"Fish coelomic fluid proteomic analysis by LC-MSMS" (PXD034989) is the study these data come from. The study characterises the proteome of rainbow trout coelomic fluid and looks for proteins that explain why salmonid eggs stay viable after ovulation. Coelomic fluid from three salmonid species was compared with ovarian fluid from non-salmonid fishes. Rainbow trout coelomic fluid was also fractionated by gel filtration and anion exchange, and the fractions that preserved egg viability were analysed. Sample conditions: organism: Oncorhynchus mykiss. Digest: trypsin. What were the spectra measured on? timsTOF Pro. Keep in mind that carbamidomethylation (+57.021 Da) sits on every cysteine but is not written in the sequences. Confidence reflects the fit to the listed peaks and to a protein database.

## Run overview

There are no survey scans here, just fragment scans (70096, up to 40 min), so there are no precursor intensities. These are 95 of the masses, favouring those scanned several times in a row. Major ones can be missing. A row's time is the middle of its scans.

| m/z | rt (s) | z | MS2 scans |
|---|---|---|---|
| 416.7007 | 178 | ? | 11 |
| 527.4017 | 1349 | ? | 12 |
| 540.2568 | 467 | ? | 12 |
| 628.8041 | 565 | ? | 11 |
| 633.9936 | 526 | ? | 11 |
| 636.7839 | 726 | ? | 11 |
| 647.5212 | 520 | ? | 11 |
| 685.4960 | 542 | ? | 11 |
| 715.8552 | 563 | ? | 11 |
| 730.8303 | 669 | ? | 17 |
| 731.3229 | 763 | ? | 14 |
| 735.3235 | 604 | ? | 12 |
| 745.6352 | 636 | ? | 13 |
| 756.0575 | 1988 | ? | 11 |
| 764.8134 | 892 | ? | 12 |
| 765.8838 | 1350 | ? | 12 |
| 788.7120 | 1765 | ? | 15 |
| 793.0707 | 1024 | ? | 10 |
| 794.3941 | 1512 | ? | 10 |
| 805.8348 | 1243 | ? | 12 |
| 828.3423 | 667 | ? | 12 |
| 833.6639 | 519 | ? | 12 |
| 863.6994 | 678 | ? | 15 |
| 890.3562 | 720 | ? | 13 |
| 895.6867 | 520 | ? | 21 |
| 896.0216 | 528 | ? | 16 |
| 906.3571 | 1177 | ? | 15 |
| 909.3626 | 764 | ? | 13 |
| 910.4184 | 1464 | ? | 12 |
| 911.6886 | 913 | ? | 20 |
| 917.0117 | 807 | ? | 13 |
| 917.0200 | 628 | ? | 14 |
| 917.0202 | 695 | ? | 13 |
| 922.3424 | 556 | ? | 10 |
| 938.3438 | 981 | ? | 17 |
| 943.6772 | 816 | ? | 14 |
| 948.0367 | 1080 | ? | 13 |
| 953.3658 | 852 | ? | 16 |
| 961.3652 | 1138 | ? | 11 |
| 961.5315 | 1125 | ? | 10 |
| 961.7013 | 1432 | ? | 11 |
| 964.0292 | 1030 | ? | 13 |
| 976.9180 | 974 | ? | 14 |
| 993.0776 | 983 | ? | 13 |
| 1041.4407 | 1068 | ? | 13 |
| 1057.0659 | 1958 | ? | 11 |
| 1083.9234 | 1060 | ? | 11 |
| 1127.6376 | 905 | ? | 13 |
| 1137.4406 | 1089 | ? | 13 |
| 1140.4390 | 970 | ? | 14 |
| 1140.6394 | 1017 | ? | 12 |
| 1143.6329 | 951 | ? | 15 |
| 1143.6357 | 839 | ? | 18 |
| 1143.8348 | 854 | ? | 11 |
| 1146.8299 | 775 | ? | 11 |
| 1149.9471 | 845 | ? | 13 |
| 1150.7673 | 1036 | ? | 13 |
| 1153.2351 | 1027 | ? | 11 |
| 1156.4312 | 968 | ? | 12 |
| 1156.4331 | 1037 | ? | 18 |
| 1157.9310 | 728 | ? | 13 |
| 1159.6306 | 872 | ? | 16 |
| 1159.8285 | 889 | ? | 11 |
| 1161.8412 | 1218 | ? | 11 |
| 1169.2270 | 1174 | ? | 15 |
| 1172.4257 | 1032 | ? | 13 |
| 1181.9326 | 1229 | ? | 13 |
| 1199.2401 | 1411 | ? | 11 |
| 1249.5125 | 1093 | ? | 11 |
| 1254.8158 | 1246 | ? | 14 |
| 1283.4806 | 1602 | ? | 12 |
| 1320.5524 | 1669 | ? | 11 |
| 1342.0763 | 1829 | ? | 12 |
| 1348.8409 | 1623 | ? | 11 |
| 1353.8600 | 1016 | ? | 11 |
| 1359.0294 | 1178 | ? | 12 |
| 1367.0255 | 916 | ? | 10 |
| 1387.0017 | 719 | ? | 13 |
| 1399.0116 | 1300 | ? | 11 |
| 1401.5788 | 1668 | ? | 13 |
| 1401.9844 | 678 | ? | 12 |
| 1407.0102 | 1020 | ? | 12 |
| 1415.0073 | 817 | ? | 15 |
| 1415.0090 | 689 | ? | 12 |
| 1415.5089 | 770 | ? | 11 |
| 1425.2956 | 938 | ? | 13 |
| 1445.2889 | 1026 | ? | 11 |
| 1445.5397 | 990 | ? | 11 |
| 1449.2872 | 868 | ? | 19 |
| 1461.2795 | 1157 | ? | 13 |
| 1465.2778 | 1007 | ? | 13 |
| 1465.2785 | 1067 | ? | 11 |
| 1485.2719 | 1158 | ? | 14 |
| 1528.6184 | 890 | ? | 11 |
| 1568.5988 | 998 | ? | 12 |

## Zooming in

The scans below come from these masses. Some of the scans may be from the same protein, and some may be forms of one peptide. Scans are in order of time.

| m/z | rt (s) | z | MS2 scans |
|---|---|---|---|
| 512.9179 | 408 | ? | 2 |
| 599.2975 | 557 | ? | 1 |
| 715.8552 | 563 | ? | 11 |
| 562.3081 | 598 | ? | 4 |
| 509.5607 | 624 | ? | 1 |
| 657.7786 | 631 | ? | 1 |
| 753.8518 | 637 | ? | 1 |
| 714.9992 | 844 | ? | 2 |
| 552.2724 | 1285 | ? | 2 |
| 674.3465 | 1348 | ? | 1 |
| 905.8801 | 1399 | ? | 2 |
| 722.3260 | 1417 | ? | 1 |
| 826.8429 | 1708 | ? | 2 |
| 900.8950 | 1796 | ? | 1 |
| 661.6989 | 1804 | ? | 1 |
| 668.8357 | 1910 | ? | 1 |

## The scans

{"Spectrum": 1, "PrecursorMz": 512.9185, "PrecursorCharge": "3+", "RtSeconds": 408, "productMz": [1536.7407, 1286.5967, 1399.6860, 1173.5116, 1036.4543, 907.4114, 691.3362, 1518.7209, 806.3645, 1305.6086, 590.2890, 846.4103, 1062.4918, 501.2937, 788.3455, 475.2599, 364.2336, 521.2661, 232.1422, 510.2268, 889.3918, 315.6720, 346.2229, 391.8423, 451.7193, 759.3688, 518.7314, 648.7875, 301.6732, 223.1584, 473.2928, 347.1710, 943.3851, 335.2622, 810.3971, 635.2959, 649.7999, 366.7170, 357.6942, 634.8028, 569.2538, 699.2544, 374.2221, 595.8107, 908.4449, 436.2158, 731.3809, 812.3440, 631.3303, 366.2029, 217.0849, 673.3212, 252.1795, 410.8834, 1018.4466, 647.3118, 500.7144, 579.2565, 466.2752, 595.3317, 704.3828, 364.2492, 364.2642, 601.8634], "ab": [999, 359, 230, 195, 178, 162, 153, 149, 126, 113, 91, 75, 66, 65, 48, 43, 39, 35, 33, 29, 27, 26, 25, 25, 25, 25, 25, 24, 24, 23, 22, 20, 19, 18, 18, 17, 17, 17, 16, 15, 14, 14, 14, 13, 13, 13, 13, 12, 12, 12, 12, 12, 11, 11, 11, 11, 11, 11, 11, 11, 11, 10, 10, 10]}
Explained peaks: 232.14 [y2 +GR] | 347.17 [y3 +D] | 475.26 [y4 +K] | 590.29 [y5 +D] | 691.34 [y6 +T] | 806.36 [y7 +D] | 907.41 [y8 +T] | 1036.45 [y9 +E] | 518.73 [y9²⁺] | 1173.51 [y10 +H] | 391.84 [y10³⁺] | 1286.60 [y11 +I] | 1399.69 [y12 +L] | 364.23 [b3 +HLI] | 501.29 [b4 +H] | 315.67 [b5²⁺ +E] | 731.38 [b6 +T] | 846.41 [b7 +D] | 1062.49 [b9 +TD] | 1305.61 [b11 +KD] | 673.32 [y6-H2O] | 1018.45 [y9-H2O] | 634.80 [y11-H2O²⁺] | 346.22 [b3-H2O] | 223.16 [a2] | 1536.74 [precursor]
Putative peptide: HLIHETDTDKDGR, 99%
Source protein: Reticulocalbin 3, EF-hand calcium binding domain (rcn3, A0A8C7QBS3, Oncorhynchus mykiss)

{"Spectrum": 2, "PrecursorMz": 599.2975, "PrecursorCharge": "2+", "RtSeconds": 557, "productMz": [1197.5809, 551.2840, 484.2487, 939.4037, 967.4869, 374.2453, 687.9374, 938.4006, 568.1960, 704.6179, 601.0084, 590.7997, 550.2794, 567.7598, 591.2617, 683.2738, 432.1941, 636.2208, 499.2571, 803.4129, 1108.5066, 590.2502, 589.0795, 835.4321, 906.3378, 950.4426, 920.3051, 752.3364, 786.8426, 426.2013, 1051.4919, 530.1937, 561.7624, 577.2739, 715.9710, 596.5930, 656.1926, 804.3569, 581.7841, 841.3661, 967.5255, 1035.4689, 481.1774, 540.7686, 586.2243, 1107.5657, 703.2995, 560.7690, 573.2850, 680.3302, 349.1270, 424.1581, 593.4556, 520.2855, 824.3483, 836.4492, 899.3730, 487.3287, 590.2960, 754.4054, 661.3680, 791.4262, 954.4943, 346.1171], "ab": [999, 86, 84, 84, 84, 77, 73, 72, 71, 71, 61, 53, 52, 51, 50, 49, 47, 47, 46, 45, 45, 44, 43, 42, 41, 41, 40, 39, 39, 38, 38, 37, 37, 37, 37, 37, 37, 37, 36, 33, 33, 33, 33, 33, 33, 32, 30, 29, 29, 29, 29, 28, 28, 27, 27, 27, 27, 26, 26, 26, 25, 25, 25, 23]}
Explained peaks: 374.25 [y3 +NLK] | 487.33 [y4 +I] | 967.49 [y8] | 484.25 [y8²⁺] | 824.35 [b7] | 938.40 [b8 +N] | 1051.49 [b9 +L] | 835.43 [y7-H2O] | 590.30 [precursor-H2O²⁺] | 939.40 [b8 isotope]
Putative peptide: TENNDHINLK, 55%
Source protein: Ubiquitin-like domain-containing protein (A0A8C7UM52, Oncorhynchus mykiss), if the peptide is right

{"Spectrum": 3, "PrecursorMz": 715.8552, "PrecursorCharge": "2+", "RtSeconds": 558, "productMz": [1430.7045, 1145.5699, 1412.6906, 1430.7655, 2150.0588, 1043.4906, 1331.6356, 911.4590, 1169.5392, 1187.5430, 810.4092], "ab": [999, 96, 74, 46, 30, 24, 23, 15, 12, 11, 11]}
Explained peaks: 1187.54 [b10] | 1169.54 [b10-H2O]
Putative peptide: RSMQLEEEPSPK, 60%
Source protein: Retinoblastoma-like protein 2 (LOC110524199, A0A8C7QH14, Oncorhynchus mykiss), if the peptide is right

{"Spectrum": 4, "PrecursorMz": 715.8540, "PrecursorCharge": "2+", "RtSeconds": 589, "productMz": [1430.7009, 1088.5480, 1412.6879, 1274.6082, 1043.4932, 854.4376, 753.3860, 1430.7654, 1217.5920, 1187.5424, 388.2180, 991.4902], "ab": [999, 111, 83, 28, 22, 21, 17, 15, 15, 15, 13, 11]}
Explained peaks: 1274.61 [y11] | 1187.54 [b10] | 1430.70 [precursor]
Putative peptide: RSMQLEEEPSPK, 60%
Source protein: Retinoblastoma-like protein 2 (LOC110524199, A0A8C7QH14, Oncorhynchus mykiss), if the peptide is right

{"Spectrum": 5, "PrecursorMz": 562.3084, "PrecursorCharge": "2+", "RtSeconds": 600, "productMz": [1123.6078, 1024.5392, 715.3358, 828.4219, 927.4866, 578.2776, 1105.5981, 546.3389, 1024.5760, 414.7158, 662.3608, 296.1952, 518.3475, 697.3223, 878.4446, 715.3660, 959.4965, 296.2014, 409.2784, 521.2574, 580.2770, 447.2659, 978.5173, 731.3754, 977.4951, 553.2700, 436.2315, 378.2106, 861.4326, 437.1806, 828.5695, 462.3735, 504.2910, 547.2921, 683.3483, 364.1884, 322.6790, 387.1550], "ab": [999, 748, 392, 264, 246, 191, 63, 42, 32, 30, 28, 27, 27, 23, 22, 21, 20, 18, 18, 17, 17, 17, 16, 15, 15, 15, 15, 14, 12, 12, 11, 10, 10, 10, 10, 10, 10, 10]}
Explained peaks: 521.26 [y5] | 578.28 [y6 +G] | 715.34 [y7 +H] | 828.42 [y8 +L] | 414.72 [y8²⁺] | 927.49 [y9 +V] | 1024.54 [y10 +P] | 296.20 [b3 +VPV] | 409.28 [b4 +L] | 546.34 [b5 +H] | 977.50 [b10] | 697.32 [y7-H2O] | 959.50 [b10-H2O] | 518.35 [a5] | 1123.61 [precursor] | 504.29 [PVLHG internal]
Putative peptide: VPVLHGSASEK, 99%
Source protein: Coagulation factor VII (GSONMT00050263001, A0A060XY48, Oncorhynchus mykiss)

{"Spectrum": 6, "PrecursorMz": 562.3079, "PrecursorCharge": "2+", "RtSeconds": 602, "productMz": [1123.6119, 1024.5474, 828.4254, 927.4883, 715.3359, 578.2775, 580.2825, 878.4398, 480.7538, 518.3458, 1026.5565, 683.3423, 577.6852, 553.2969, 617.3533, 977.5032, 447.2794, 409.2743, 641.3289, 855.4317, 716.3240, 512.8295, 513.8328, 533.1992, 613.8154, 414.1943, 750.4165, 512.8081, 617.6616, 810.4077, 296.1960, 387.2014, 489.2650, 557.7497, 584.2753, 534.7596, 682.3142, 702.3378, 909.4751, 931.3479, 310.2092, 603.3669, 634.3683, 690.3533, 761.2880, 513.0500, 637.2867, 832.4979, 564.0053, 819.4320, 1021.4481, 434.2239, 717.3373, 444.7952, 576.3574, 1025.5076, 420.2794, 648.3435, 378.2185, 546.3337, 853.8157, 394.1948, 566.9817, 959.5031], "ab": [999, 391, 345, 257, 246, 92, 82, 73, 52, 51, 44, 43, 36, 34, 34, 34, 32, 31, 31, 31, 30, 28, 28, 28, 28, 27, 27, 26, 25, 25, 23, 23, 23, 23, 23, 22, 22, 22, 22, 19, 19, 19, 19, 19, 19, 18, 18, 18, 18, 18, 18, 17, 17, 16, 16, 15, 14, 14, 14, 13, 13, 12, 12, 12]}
The same precursor as scan 5 and at about the same time. Shared peaks include scan 5's b4, b5, b10, y6, y7, y8, y9 and y10.
Explained peaks: 434.22 [y4] | 578.28 [y6 +GS] | 715.34 [y7 +H] | 828.43 [y8 +L] | 927.49 [y9 +V] | 1024.55 [y10 +P] | 296.20 [b3 +VPV] | 409.27 [b4 +L] | 546.33 [b5 +H] | 603.37 [b6 +G] | 977.50 [b10] | 489.27 [b10²⁺] | 810.41 [y8-H2O] | 909.48 [y9-H2O] | 959.50 [b10-H2O] | 518.35 [a5] | 553.30 [precursor-H2O²⁺] | 1123.61 [precursor]
Putative peptide: VPVLHGSASEK, 99%
Source protein: Coagulation factor VII (GSONMT00050263001, A0A060XY48, Oncorhynchus mykiss)

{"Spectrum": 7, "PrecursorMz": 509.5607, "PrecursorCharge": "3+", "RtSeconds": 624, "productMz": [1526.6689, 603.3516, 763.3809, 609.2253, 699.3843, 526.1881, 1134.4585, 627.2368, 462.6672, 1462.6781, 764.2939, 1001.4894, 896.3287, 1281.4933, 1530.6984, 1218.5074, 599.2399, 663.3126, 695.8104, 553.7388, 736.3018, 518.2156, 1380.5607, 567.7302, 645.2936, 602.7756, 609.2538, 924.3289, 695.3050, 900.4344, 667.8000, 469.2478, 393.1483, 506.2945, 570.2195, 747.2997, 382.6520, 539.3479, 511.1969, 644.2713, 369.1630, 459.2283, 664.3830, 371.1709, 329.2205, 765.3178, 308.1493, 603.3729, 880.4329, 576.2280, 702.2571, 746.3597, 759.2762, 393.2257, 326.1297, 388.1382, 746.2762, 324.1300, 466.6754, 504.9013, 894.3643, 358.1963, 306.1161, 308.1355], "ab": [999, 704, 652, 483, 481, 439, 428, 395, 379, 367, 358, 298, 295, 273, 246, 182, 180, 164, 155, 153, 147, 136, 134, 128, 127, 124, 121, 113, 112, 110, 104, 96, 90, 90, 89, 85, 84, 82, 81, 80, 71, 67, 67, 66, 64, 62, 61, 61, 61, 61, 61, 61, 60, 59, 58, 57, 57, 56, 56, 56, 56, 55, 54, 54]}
Explained peaks: 506.29 [y4] | 603.35 [y5 +P] | 763.38 [y6 +C] | 900.43 [y7 +H] | 1001.49 [y8 +T] | 695.31 [y12²⁺] | 324.13 [b3 +HGE] | 526.19 [b5 +SD] | 627.24 [b6 +T] | 764.29 [b7 +H] | 382.65 [b7²⁺] | 924.33 [b8 +C] | 462.67 [b8²⁺] | 511.20 [b9²⁺ +P] | 1134.46 [b10 +L] | 567.73 [b10²⁺] | 1281.49 [b11 +M(ox)] | 1380.56 [b12 +V] | 699.38 [y6-CH4SO] | 746.36 [y6-NH3] | 663.31 [y12-CH4SO²⁺] | 306.12 [b3-H2O] | 393.15 [b4-H2O] | 609.23 [b6-H2O] | 746.28 [b7-H2O] | 599.24 [a6] | 736.30 [a7] | 896.33 [a8] | 1526.67 [precursor] | 371.17 [CPL internal] | 695.81 [y12²⁺ isotope]
Putative peptide: HGESDTHCPLM(ox)VK, 99%
Source protein: Transthyretin (TTR, A0A8C7W2N4, Oncorhynchus mykiss)

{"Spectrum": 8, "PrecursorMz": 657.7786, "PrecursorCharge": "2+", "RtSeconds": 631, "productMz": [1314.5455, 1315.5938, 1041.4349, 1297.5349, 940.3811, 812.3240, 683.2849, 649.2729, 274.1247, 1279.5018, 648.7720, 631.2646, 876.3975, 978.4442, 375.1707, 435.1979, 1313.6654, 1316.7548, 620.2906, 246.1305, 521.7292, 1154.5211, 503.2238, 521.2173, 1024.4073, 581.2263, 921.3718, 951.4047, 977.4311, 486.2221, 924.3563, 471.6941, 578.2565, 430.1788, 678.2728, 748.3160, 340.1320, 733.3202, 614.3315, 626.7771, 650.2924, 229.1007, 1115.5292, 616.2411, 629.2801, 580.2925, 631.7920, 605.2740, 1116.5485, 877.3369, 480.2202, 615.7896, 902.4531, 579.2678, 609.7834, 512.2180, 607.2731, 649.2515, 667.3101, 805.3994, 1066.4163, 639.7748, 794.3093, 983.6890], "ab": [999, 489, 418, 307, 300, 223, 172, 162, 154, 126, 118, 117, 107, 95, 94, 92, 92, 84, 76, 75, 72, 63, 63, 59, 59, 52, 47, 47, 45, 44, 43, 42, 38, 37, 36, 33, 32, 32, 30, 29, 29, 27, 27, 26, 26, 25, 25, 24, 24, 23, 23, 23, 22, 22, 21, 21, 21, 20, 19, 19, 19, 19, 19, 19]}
Explained peaks: 435.20 [y4] | 683.28 [y6 +TM(ox)] | 812.32 [y7 +E] | 940.38 [y8 +Q] | 1041.43 [y9 +T] | 521.22 [y9²⁺] | 1154.52 [y10 +L] | 274.12 [b2 +CL] | 375.17 [b3 +T] | 503.22 [b4 +Q] | 733.32 [b6 +ET] | 951.40 [b8 +M(ox)A] | 794.31 [y7-H2O] | 977.43 [y9-CH4SO] | 1024.41 [y9-NH3] | 512.22 [y9-H2O²⁺] | 246.13 [a2] | 648.77 [precursor-H2O²⁺] | 649.27 [precursor-NH3²⁺] | 1314.55 [precursor]
Putative peptide: CLTQETM(ox)ACGK, 99%
Source protein: Coagulation factor VII (GSONMT00050263001, A0A060XY48, Oncorhynchus mykiss)

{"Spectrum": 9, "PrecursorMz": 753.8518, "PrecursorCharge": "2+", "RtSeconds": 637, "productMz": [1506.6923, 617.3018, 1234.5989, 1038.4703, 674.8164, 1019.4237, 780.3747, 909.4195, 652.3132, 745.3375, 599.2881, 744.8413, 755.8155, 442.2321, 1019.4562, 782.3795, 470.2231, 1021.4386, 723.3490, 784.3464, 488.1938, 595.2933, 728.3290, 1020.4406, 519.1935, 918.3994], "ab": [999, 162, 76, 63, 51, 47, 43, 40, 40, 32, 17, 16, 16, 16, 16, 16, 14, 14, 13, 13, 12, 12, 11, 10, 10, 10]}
Explained peaks: 595.29 [y5] | 652.31 [y6 +G] | 723.35 [y7 +A] | 780.37 [y8 +G] | 909.42 [y9 +E] | 617.30 [y12²⁺ +PVQ] | 674.82 [y13²⁺ +D] | 470.22 [b5] | 784.35 [b8 +QEG] | 1019.46 [y10-H2O] | 1020.44 [y10-NH3] | 442.23 [a5] | 744.84 [precursor-H2O²⁺] | 745.34 [precursor-NH3²⁺] | 1506.69 [precursor]
Putative peptide: SADPVQEGAGPEGHR, 99%
Source protein: Coronin (LOC110487009, A0A8K9X4C4, Oncorhynchus mykiss)

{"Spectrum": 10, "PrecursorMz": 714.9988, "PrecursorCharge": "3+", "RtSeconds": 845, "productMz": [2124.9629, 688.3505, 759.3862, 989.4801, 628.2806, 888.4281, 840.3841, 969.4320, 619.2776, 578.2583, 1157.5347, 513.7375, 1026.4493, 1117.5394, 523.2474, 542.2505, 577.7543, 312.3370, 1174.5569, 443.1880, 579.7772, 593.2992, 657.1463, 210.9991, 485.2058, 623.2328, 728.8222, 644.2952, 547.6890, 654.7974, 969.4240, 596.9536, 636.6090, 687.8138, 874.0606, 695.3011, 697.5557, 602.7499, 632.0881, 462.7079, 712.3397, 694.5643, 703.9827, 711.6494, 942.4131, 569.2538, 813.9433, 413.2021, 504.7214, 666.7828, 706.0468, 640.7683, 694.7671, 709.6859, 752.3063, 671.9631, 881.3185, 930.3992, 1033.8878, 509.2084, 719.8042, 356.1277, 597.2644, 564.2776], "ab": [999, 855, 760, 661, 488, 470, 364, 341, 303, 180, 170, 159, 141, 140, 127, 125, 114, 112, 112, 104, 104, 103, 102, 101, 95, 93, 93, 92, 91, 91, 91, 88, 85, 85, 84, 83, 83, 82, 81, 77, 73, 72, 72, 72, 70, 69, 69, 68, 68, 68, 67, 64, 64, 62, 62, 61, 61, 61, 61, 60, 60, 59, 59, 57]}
Explained peaks: 688.35 [y6] | 759.39 [y7 +A] | 888.43 [y8 +E] | 989.48 [y9 +T] | 1117.54 [y10 +Q] | 1174.56 [y11 +G] | 840.38 [b8] | 969.42 [b9 +E] | 1026.45 [b10 +G] | 577.75 [b11²⁺ +Q] | 628.28 [b12²⁺ +T] | 1157.53 [y11-NH3] | 504.72 [b10-H2O²⁺] | 619.28 [b12-H2O²⁺] | 719.80 [b14-NH3²⁺] | 413.20 [PSLD internal] | 443.19 [QEGQ internal]
Putative peptide: VTHESSAQEGQTEAPSLDEK, 45% / VTHESSAQEGQTEAPSIDEK, 45%
These differ only by I and L, which have the same mass.
Source protein: Ubiquitin carboxyl-terminal hydrolase (GSONMT00049923001, A0A060XXZ0, Oncorhynchus mykiss)

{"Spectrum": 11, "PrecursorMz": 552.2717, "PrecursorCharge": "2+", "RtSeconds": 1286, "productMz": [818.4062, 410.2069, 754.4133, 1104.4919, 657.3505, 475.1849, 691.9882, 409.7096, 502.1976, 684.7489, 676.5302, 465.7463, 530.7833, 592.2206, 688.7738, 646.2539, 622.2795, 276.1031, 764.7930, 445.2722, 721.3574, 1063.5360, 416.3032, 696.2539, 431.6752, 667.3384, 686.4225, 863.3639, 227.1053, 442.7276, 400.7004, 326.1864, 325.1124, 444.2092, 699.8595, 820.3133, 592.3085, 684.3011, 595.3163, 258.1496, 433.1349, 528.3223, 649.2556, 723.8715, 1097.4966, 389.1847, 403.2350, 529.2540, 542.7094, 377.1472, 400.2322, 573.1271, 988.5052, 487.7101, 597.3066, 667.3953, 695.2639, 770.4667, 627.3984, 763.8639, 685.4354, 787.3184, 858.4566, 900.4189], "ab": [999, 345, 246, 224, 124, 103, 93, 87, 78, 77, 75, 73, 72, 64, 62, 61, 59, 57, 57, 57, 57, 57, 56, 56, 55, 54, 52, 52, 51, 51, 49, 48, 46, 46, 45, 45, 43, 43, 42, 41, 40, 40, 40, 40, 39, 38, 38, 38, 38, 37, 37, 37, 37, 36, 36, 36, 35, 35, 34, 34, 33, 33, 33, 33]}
Explained peaks: 445.27 [y4] | 592.31 [y5 +M(ox)] | 721.36 [y6 +E] | 818.41 [y7 +P] | 409.71 [y7²⁺] | 988.51 [y9 +GI] | 787.32 [b7] | 900.42 [b8 +I] | 657.35 [y6-CH4SO] | 400.70 [y7-H2O²⁺] | 258.15 [a3] | 389.18 [M(ox)QI internal] | 502.20 [PEM(ox)Q internal]
Putative peptide: DGIPEM(ox)QIGK, 99%
Source protein: Sex hormone-binding globulin (LOC113056090, A0A6P6L1E9, Carassius auratus)

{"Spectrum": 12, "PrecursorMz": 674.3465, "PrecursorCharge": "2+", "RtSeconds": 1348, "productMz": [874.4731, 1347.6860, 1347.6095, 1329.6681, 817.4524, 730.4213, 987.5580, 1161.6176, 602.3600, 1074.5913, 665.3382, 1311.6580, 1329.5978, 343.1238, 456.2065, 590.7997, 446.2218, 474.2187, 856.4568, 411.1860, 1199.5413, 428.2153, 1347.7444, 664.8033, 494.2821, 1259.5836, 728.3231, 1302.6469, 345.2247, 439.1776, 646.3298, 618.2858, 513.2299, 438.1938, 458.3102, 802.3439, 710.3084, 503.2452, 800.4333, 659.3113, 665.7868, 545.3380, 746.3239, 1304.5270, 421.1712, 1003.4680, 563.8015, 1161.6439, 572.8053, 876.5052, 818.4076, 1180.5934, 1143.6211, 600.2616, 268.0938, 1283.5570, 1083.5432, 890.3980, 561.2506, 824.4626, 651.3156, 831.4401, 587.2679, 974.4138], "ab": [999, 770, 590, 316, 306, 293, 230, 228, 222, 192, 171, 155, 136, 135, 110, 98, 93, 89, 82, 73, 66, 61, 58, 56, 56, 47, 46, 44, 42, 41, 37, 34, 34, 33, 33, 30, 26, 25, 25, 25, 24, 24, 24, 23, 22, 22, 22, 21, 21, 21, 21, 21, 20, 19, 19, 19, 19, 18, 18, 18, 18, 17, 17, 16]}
Explained peaks: 345.22 [y3 +GLR] | 458.31 [y4 +L] | 545.34 [y5 +S] | 602.36 [y6 +G] | 730.42 [y7 +Q] | 817.45 [y8 +S] | 874.47 [y9 +G] | 987.56 [y10 +L] | 494.28 [y10²⁺] | 1074.59 [y11 +S] | 1161.62 [y12 +S] | 474.22 [b5] | 746.32 [b8 +GSQ] | 1003.47 [b11 +GSL] | 800.43 [y8-NH3] | 856.46 [y9-H2O] | 1143.62 [y12-H2O] | 572.81 [y12-NH3²⁺] | 343.12 [b4-H2O] | 456.21 [b5-H2O] | 513.23 [b6-H2O] | 600.26 [b7-H2O] | 728.32 [b8-H2O] | 446.22 [a5] | 665.34 [precursor-H2O²⁺] | 1347.69 [precursor]
Putative peptide: GESSLGSQGSLGLR, 99%
Source protein: Fibrinogen alpha chain (A0A8K9XMZ6, Oncorhynchus mykiss)

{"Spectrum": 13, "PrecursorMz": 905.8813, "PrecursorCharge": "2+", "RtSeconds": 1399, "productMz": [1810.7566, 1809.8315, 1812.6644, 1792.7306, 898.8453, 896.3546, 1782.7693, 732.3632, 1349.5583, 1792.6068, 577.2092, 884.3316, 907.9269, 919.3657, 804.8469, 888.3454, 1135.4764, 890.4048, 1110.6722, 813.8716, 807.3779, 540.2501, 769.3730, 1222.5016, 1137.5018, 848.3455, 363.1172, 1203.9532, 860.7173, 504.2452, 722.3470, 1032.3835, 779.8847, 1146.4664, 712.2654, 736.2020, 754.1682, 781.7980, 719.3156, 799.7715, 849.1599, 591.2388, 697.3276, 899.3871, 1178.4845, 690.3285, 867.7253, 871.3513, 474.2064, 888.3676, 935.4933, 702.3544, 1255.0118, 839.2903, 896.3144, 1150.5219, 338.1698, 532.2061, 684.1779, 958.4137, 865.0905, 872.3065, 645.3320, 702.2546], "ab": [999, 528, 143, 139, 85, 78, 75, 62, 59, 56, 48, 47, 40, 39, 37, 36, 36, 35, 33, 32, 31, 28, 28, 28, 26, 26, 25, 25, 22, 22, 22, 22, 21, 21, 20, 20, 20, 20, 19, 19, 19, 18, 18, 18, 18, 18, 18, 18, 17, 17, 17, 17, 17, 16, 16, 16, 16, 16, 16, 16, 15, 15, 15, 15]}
Explained peaks: 645.33 [y5] | 732.36 [y6 +S] | 1135.48 [y9 +NEC] | 1349.56 [y11 +DV] | 804.85 [y13²⁺ +CV] | 363.12 [b3 +MAC] | 577.21 [b5 +VD] | 919.37 [b8 +VNE] | 1810.76 [precursor]
Putative peptide: MACVDVNECSELNNR, 90%
Source protein: Latent-transforming growth factor beta-binding protein 1 (A0A8L0DRJ4, Oncorhynchus mykiss)

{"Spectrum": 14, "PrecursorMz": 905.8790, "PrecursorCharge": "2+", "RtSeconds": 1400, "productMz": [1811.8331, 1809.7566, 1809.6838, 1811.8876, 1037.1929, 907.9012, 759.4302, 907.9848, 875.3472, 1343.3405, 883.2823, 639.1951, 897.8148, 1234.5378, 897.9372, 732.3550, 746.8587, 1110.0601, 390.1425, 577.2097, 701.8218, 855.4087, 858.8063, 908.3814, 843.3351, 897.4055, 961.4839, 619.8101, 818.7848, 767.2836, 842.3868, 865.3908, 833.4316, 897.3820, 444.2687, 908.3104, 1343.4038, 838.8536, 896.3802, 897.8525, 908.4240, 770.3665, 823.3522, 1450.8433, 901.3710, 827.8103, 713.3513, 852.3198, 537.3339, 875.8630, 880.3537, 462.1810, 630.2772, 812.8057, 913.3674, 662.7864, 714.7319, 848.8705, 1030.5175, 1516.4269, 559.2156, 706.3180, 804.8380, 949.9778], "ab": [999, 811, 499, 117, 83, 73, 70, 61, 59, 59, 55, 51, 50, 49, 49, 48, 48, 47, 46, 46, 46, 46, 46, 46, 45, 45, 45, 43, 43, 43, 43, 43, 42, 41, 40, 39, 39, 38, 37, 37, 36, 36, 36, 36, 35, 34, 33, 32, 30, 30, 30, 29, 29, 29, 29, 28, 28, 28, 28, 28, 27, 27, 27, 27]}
Same precursor as scan 13 and at about the same time. Shared peaks include scan 13's b5, y6 and y13²⁺.
Explained peaks: 732.36 [y6] | 1234.54 [y10] | 804.84 [y13²⁺ +CVD] | 462.18 [b4] | 577.21 [b5 +D] | 875.35 [y7-NH3]
Putative peptide: MACVDVNECSELNNR, 90%
Source protein: Latent-transforming growth factor beta-binding protein 1 (A0A8L0DRJ4, Oncorhynchus mykiss)

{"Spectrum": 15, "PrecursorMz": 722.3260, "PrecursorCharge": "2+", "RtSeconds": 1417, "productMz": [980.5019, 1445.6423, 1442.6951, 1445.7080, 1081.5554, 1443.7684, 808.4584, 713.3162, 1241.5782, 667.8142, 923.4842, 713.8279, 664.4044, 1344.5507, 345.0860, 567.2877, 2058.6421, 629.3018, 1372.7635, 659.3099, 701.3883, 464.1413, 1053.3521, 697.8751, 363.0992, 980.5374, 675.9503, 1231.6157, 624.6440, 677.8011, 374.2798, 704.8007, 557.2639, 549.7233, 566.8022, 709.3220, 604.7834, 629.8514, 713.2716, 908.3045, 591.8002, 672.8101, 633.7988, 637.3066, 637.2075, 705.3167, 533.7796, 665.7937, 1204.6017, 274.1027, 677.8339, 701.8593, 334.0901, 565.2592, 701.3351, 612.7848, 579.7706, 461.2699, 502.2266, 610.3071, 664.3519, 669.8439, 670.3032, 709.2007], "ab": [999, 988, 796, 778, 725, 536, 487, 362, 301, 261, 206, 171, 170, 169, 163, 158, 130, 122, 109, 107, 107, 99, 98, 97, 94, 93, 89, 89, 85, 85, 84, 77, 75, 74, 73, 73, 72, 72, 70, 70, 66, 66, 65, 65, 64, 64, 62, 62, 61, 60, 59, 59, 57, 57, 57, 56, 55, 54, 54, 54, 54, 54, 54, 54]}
Explained peaks: 664.40 [y6] | 808.46 [y8 +SG] | 923.48 [y9 +D] | 980.50 [y10 +G] | 1081.56 [y11 +T] | 1241.58 [y12 +C] | 363.10 [b3 +DSC] | 464.14 [b4 +T] | 908.30 [b10] | 612.78 [y12-NH3²⁺] | 345.09 [b3-H2O] | 1053.35 [b11-H2O] | 713.32 [precursor-H2O²⁺] | 274.10 [TGD internal]
Putative peptide: DSCTGDSGGAYILK, 99%
Source protein: Vitamin K-dependent protein C (GSONMT00019015001, A0A060XX78, Oncorhynchus mykiss)

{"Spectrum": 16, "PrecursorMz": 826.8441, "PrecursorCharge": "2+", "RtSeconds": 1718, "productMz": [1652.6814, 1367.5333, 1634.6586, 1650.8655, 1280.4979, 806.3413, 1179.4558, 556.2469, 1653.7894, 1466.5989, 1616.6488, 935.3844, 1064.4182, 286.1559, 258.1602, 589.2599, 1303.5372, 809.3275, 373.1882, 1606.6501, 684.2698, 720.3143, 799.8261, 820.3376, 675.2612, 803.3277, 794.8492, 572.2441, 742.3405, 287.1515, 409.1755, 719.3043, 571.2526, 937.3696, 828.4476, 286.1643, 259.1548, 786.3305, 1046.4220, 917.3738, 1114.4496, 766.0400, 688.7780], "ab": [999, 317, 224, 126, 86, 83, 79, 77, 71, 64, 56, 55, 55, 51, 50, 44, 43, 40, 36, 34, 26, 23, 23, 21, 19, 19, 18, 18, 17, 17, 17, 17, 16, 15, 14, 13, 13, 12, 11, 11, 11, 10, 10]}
Explained peaks: 409.18 [y3 +M(ox)DK] | 556.25 [y4 +F] | 719.30 [y5 +Y] | 806.34 [y6 +S] | 935.38 [y7 +E] | 1064.42 [y8 +E] | 1179.46 [y9 +D] | 1280.50 [y10 +T] | 1367.53 [y11 +S] | 684.27 [y11²⁺] | 1466.60 [y12 +V] | 286.16 [b2 +WV] | 373.19 [b3 +S] | 589.26 [b5 +TD] | 742.34 [y6-CH4SO] | 917.37 [y7-H2O] | 1046.42 [y8-H2O] | 1303.54 [y11-CH4SO] | 675.26 [y11-H2O²⁺] | 571.25 [b5-H2O] | 258.16 [a2] | 794.85 [precursor-CH4SO²⁺] | 1652.68 [precursor]
Putative peptide: WVSTDEESYFM(ox)DK, 99%
Source protein: Heme-binding protein 1 (HEBP2, C1BH52, Oncorhynchus mykiss)

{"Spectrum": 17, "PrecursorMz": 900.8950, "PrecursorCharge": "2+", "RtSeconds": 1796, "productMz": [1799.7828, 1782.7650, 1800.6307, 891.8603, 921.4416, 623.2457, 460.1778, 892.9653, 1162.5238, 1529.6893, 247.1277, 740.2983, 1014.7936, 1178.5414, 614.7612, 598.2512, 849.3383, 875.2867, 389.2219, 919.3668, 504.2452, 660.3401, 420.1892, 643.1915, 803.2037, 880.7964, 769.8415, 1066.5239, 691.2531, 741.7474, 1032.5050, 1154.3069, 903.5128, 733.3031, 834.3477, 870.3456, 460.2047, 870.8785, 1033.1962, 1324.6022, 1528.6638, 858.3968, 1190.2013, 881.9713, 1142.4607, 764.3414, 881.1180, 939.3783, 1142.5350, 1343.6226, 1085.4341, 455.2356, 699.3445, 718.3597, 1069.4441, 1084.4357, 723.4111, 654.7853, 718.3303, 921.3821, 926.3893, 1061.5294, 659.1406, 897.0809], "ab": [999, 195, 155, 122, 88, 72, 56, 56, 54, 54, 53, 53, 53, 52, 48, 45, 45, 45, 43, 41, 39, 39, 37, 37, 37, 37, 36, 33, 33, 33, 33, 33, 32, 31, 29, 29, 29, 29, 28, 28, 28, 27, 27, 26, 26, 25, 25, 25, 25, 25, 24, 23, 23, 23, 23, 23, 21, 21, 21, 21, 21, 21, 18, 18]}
Explained peaks: 389.22 [y4] | 504.25 [y5 +D] | 660.34 [y7 +GV] | 921.44 [y10 +GFG] | 1178.54 [y12 +QE] | 764.34 [y15²⁺ +ADY] | 460.18 [b4] | 623.25 [b5 +Y] | 1084.44 [b9] | 699.34 [y8-H2O] | 1324.60 [y13-NH3] | 733.30 [b6-H2O] | 919.37 [b8-H2O] | 1085.43 [b9 isotope]
Putative peptide: SWADYQEGFGGVDGQGK, 99%
Source protein: Fibrinogen alpha chain (A0A8K9XMZ6, Oncorhynchus mykiss)

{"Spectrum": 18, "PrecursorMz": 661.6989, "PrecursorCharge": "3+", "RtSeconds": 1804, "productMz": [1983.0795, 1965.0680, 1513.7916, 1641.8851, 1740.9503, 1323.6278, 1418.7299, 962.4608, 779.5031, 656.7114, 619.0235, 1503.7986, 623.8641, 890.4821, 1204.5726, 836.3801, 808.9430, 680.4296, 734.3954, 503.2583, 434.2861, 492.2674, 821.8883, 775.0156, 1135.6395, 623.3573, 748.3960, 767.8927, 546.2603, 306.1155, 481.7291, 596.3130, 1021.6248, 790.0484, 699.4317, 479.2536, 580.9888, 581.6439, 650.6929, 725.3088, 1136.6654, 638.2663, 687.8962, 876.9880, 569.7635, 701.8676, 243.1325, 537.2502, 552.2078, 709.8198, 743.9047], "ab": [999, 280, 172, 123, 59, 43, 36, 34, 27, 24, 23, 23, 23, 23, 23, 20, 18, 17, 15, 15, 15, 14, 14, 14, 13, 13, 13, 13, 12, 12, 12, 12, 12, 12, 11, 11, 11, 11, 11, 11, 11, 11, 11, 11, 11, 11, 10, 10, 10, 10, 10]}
Explained peaks: 962.46 [y8] | 481.73 [y8²⁺] | 546.26 [y9²⁺ +E] | 1204.57 [y10 +L] | 1513.79 [y13 +PLV] | 1641.89 [y14 +K] | 1740.95 [y15 +V] | 580.99 [y15³⁺] | 243.13 [b2 +EL] | 680.43 [b6] | 779.50 [b7 +V] | 1021.62 [b9 +LE] | 1136.67 [b10 +D] | 687.90 [b12²⁺ +HT] | 1503.80 [b13 +E] | 808.94 [b14²⁺ +L] | 890.48 [b15²⁺ +Y] | 537.25 [y9-H2O²⁺] | 748.40 [y13-H2O²⁺] | 743.90 [b13-NH3²⁺] | 1983.08 [precursor]
Putative peptide: ELVKPLVLEDHTELYGK, 50% / ELVKPLVLEDHTEIYGK, 50%
These differ only by I and L, which have the same mass.
Source protein: Apolipoprotein M (LOC110525798, A0A8C7WKN4, Oncorhynchus mykiss)

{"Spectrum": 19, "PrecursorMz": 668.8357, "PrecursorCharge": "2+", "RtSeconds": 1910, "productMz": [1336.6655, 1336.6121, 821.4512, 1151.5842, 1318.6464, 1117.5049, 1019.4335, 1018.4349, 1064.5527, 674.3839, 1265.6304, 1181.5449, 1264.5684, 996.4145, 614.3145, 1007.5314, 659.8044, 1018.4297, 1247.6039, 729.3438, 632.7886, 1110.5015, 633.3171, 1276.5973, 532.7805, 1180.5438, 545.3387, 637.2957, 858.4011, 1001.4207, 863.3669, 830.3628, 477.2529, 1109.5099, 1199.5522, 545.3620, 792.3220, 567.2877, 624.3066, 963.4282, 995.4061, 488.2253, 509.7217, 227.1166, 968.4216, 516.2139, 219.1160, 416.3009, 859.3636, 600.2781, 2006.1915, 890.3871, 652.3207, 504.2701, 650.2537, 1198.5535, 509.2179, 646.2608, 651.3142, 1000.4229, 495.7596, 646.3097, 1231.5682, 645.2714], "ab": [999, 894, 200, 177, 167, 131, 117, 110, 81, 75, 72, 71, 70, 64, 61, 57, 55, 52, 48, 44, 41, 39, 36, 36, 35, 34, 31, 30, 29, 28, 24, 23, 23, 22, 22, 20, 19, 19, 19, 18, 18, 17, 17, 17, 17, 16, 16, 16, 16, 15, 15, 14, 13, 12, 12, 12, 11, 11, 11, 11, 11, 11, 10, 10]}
Explained peaks: 416.30 [y3 +LKR] | 545.34 [y4 +E] | 674.38 [y5 +E] | 821.45 [y6 +F] | 1007.53 [y7 +W] | 504.27 [y7²⁺] | 1064.55 [y8 +G] | 532.78 [y8²⁺] | 1151.58 [y9 +S] | 1265.63 [y10 +N] | 633.32 [y10²⁺] | 495.76 [y7-NH3²⁺] | 567.29 [y9-H2O²⁺] | 624.31 [y10-H2O²⁺] | 646.26 [b6-NH3] | 1336.67 [precursor]
Putative peptide: ANSGWFEELKR, 99%
Source protein: Coagulation factor VII (GSONMT00050263001, A0A060XY48, Oncorhynchus mykiss)

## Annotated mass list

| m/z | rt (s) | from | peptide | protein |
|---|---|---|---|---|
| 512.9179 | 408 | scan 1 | HLIHETDTDKDGR | rcn3 |
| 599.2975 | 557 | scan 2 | TENNDHINLK (uncertain) | Ubiquitin-like domain-containing protein (A0A8C7UM52), if the peptide is right |
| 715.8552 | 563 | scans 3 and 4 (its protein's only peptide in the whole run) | RSMQLEEEPSPK (uncertain) | Retinoblastoma-like protein 2 (A0A8C7QH14), if the peptide is right (rests on one peptide) |
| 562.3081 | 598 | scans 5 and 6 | VPVLHGSASEK | Coagulation factor VII (A0A060XY48) |
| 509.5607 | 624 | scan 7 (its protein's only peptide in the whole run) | HGESDTHCPLM(ox)VK | TTR (rests on one peptide) |
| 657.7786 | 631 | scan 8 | CLTQETM(ox)ACGK | Coagulation factor VII (A0A060XY48) |
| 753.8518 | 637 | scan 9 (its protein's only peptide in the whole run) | SADPVQEGAGPEGHR | Coronin (A0A8K9X4C4) (rests on one peptide) |
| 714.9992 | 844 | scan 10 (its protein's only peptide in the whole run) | VTHESSAQEGQTEAPSLDEK (I or L uncertain) | Ubiquitin carboxyl-terminal hydrolase (A0A060XXZ0) (rests on one peptide) |
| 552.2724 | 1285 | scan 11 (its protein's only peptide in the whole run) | DGIPEM(ox)QIGK | Sex hormone-binding globulin (A0A6P6L1E9) (rests on one peptide) |
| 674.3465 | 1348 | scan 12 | GESSLGSQGSLGLR | Fibrinogen alpha chain (A0A8K9XMZ6) |
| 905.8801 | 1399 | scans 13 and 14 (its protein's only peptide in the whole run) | MACVDVNECSELNNR | Latent-transforming growth factor beta-binding protein 1 (A0A8L0DRJ4) (rests on one peptide) |
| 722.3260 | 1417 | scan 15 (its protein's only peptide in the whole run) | DSCTGDSGGAYILK | Vitamin K-dependent protein C (A0A060XX78) (rests on one peptide) |
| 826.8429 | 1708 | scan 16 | WVSTDEESYFM(ox)DK | HEBP2 |
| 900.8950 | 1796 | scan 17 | SWADYQEGFGGVDGQGK | Fibrinogen alpha chain (A0A8K9XMZ6) |
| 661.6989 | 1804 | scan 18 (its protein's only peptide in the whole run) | ELVKPLVLEDHTELYGK (I or L uncertain) | Apolipoprotein M (A0A8C7WKN4) (rests on one peptide) |
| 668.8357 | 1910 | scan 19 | ANSGWFEELKR | Coagulation factor VII (A0A060XY48) |

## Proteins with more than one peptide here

- Scans 5, 6, 8 and 19: 3 peptides of Coagulation factor VII (GSONMT00050263001, A0A060XY48, Oncorhynchus mykiss). These scans cover residues 35-45 and 163-184 of its 480 residues.
- Scans 12 and 17: 2 peptides of Fibrinogen alpha chain (A0A8K9XMZ6, Oncorhynchus mykiss). These scans cover residues 479-495 and 560-573 of its 664 residues.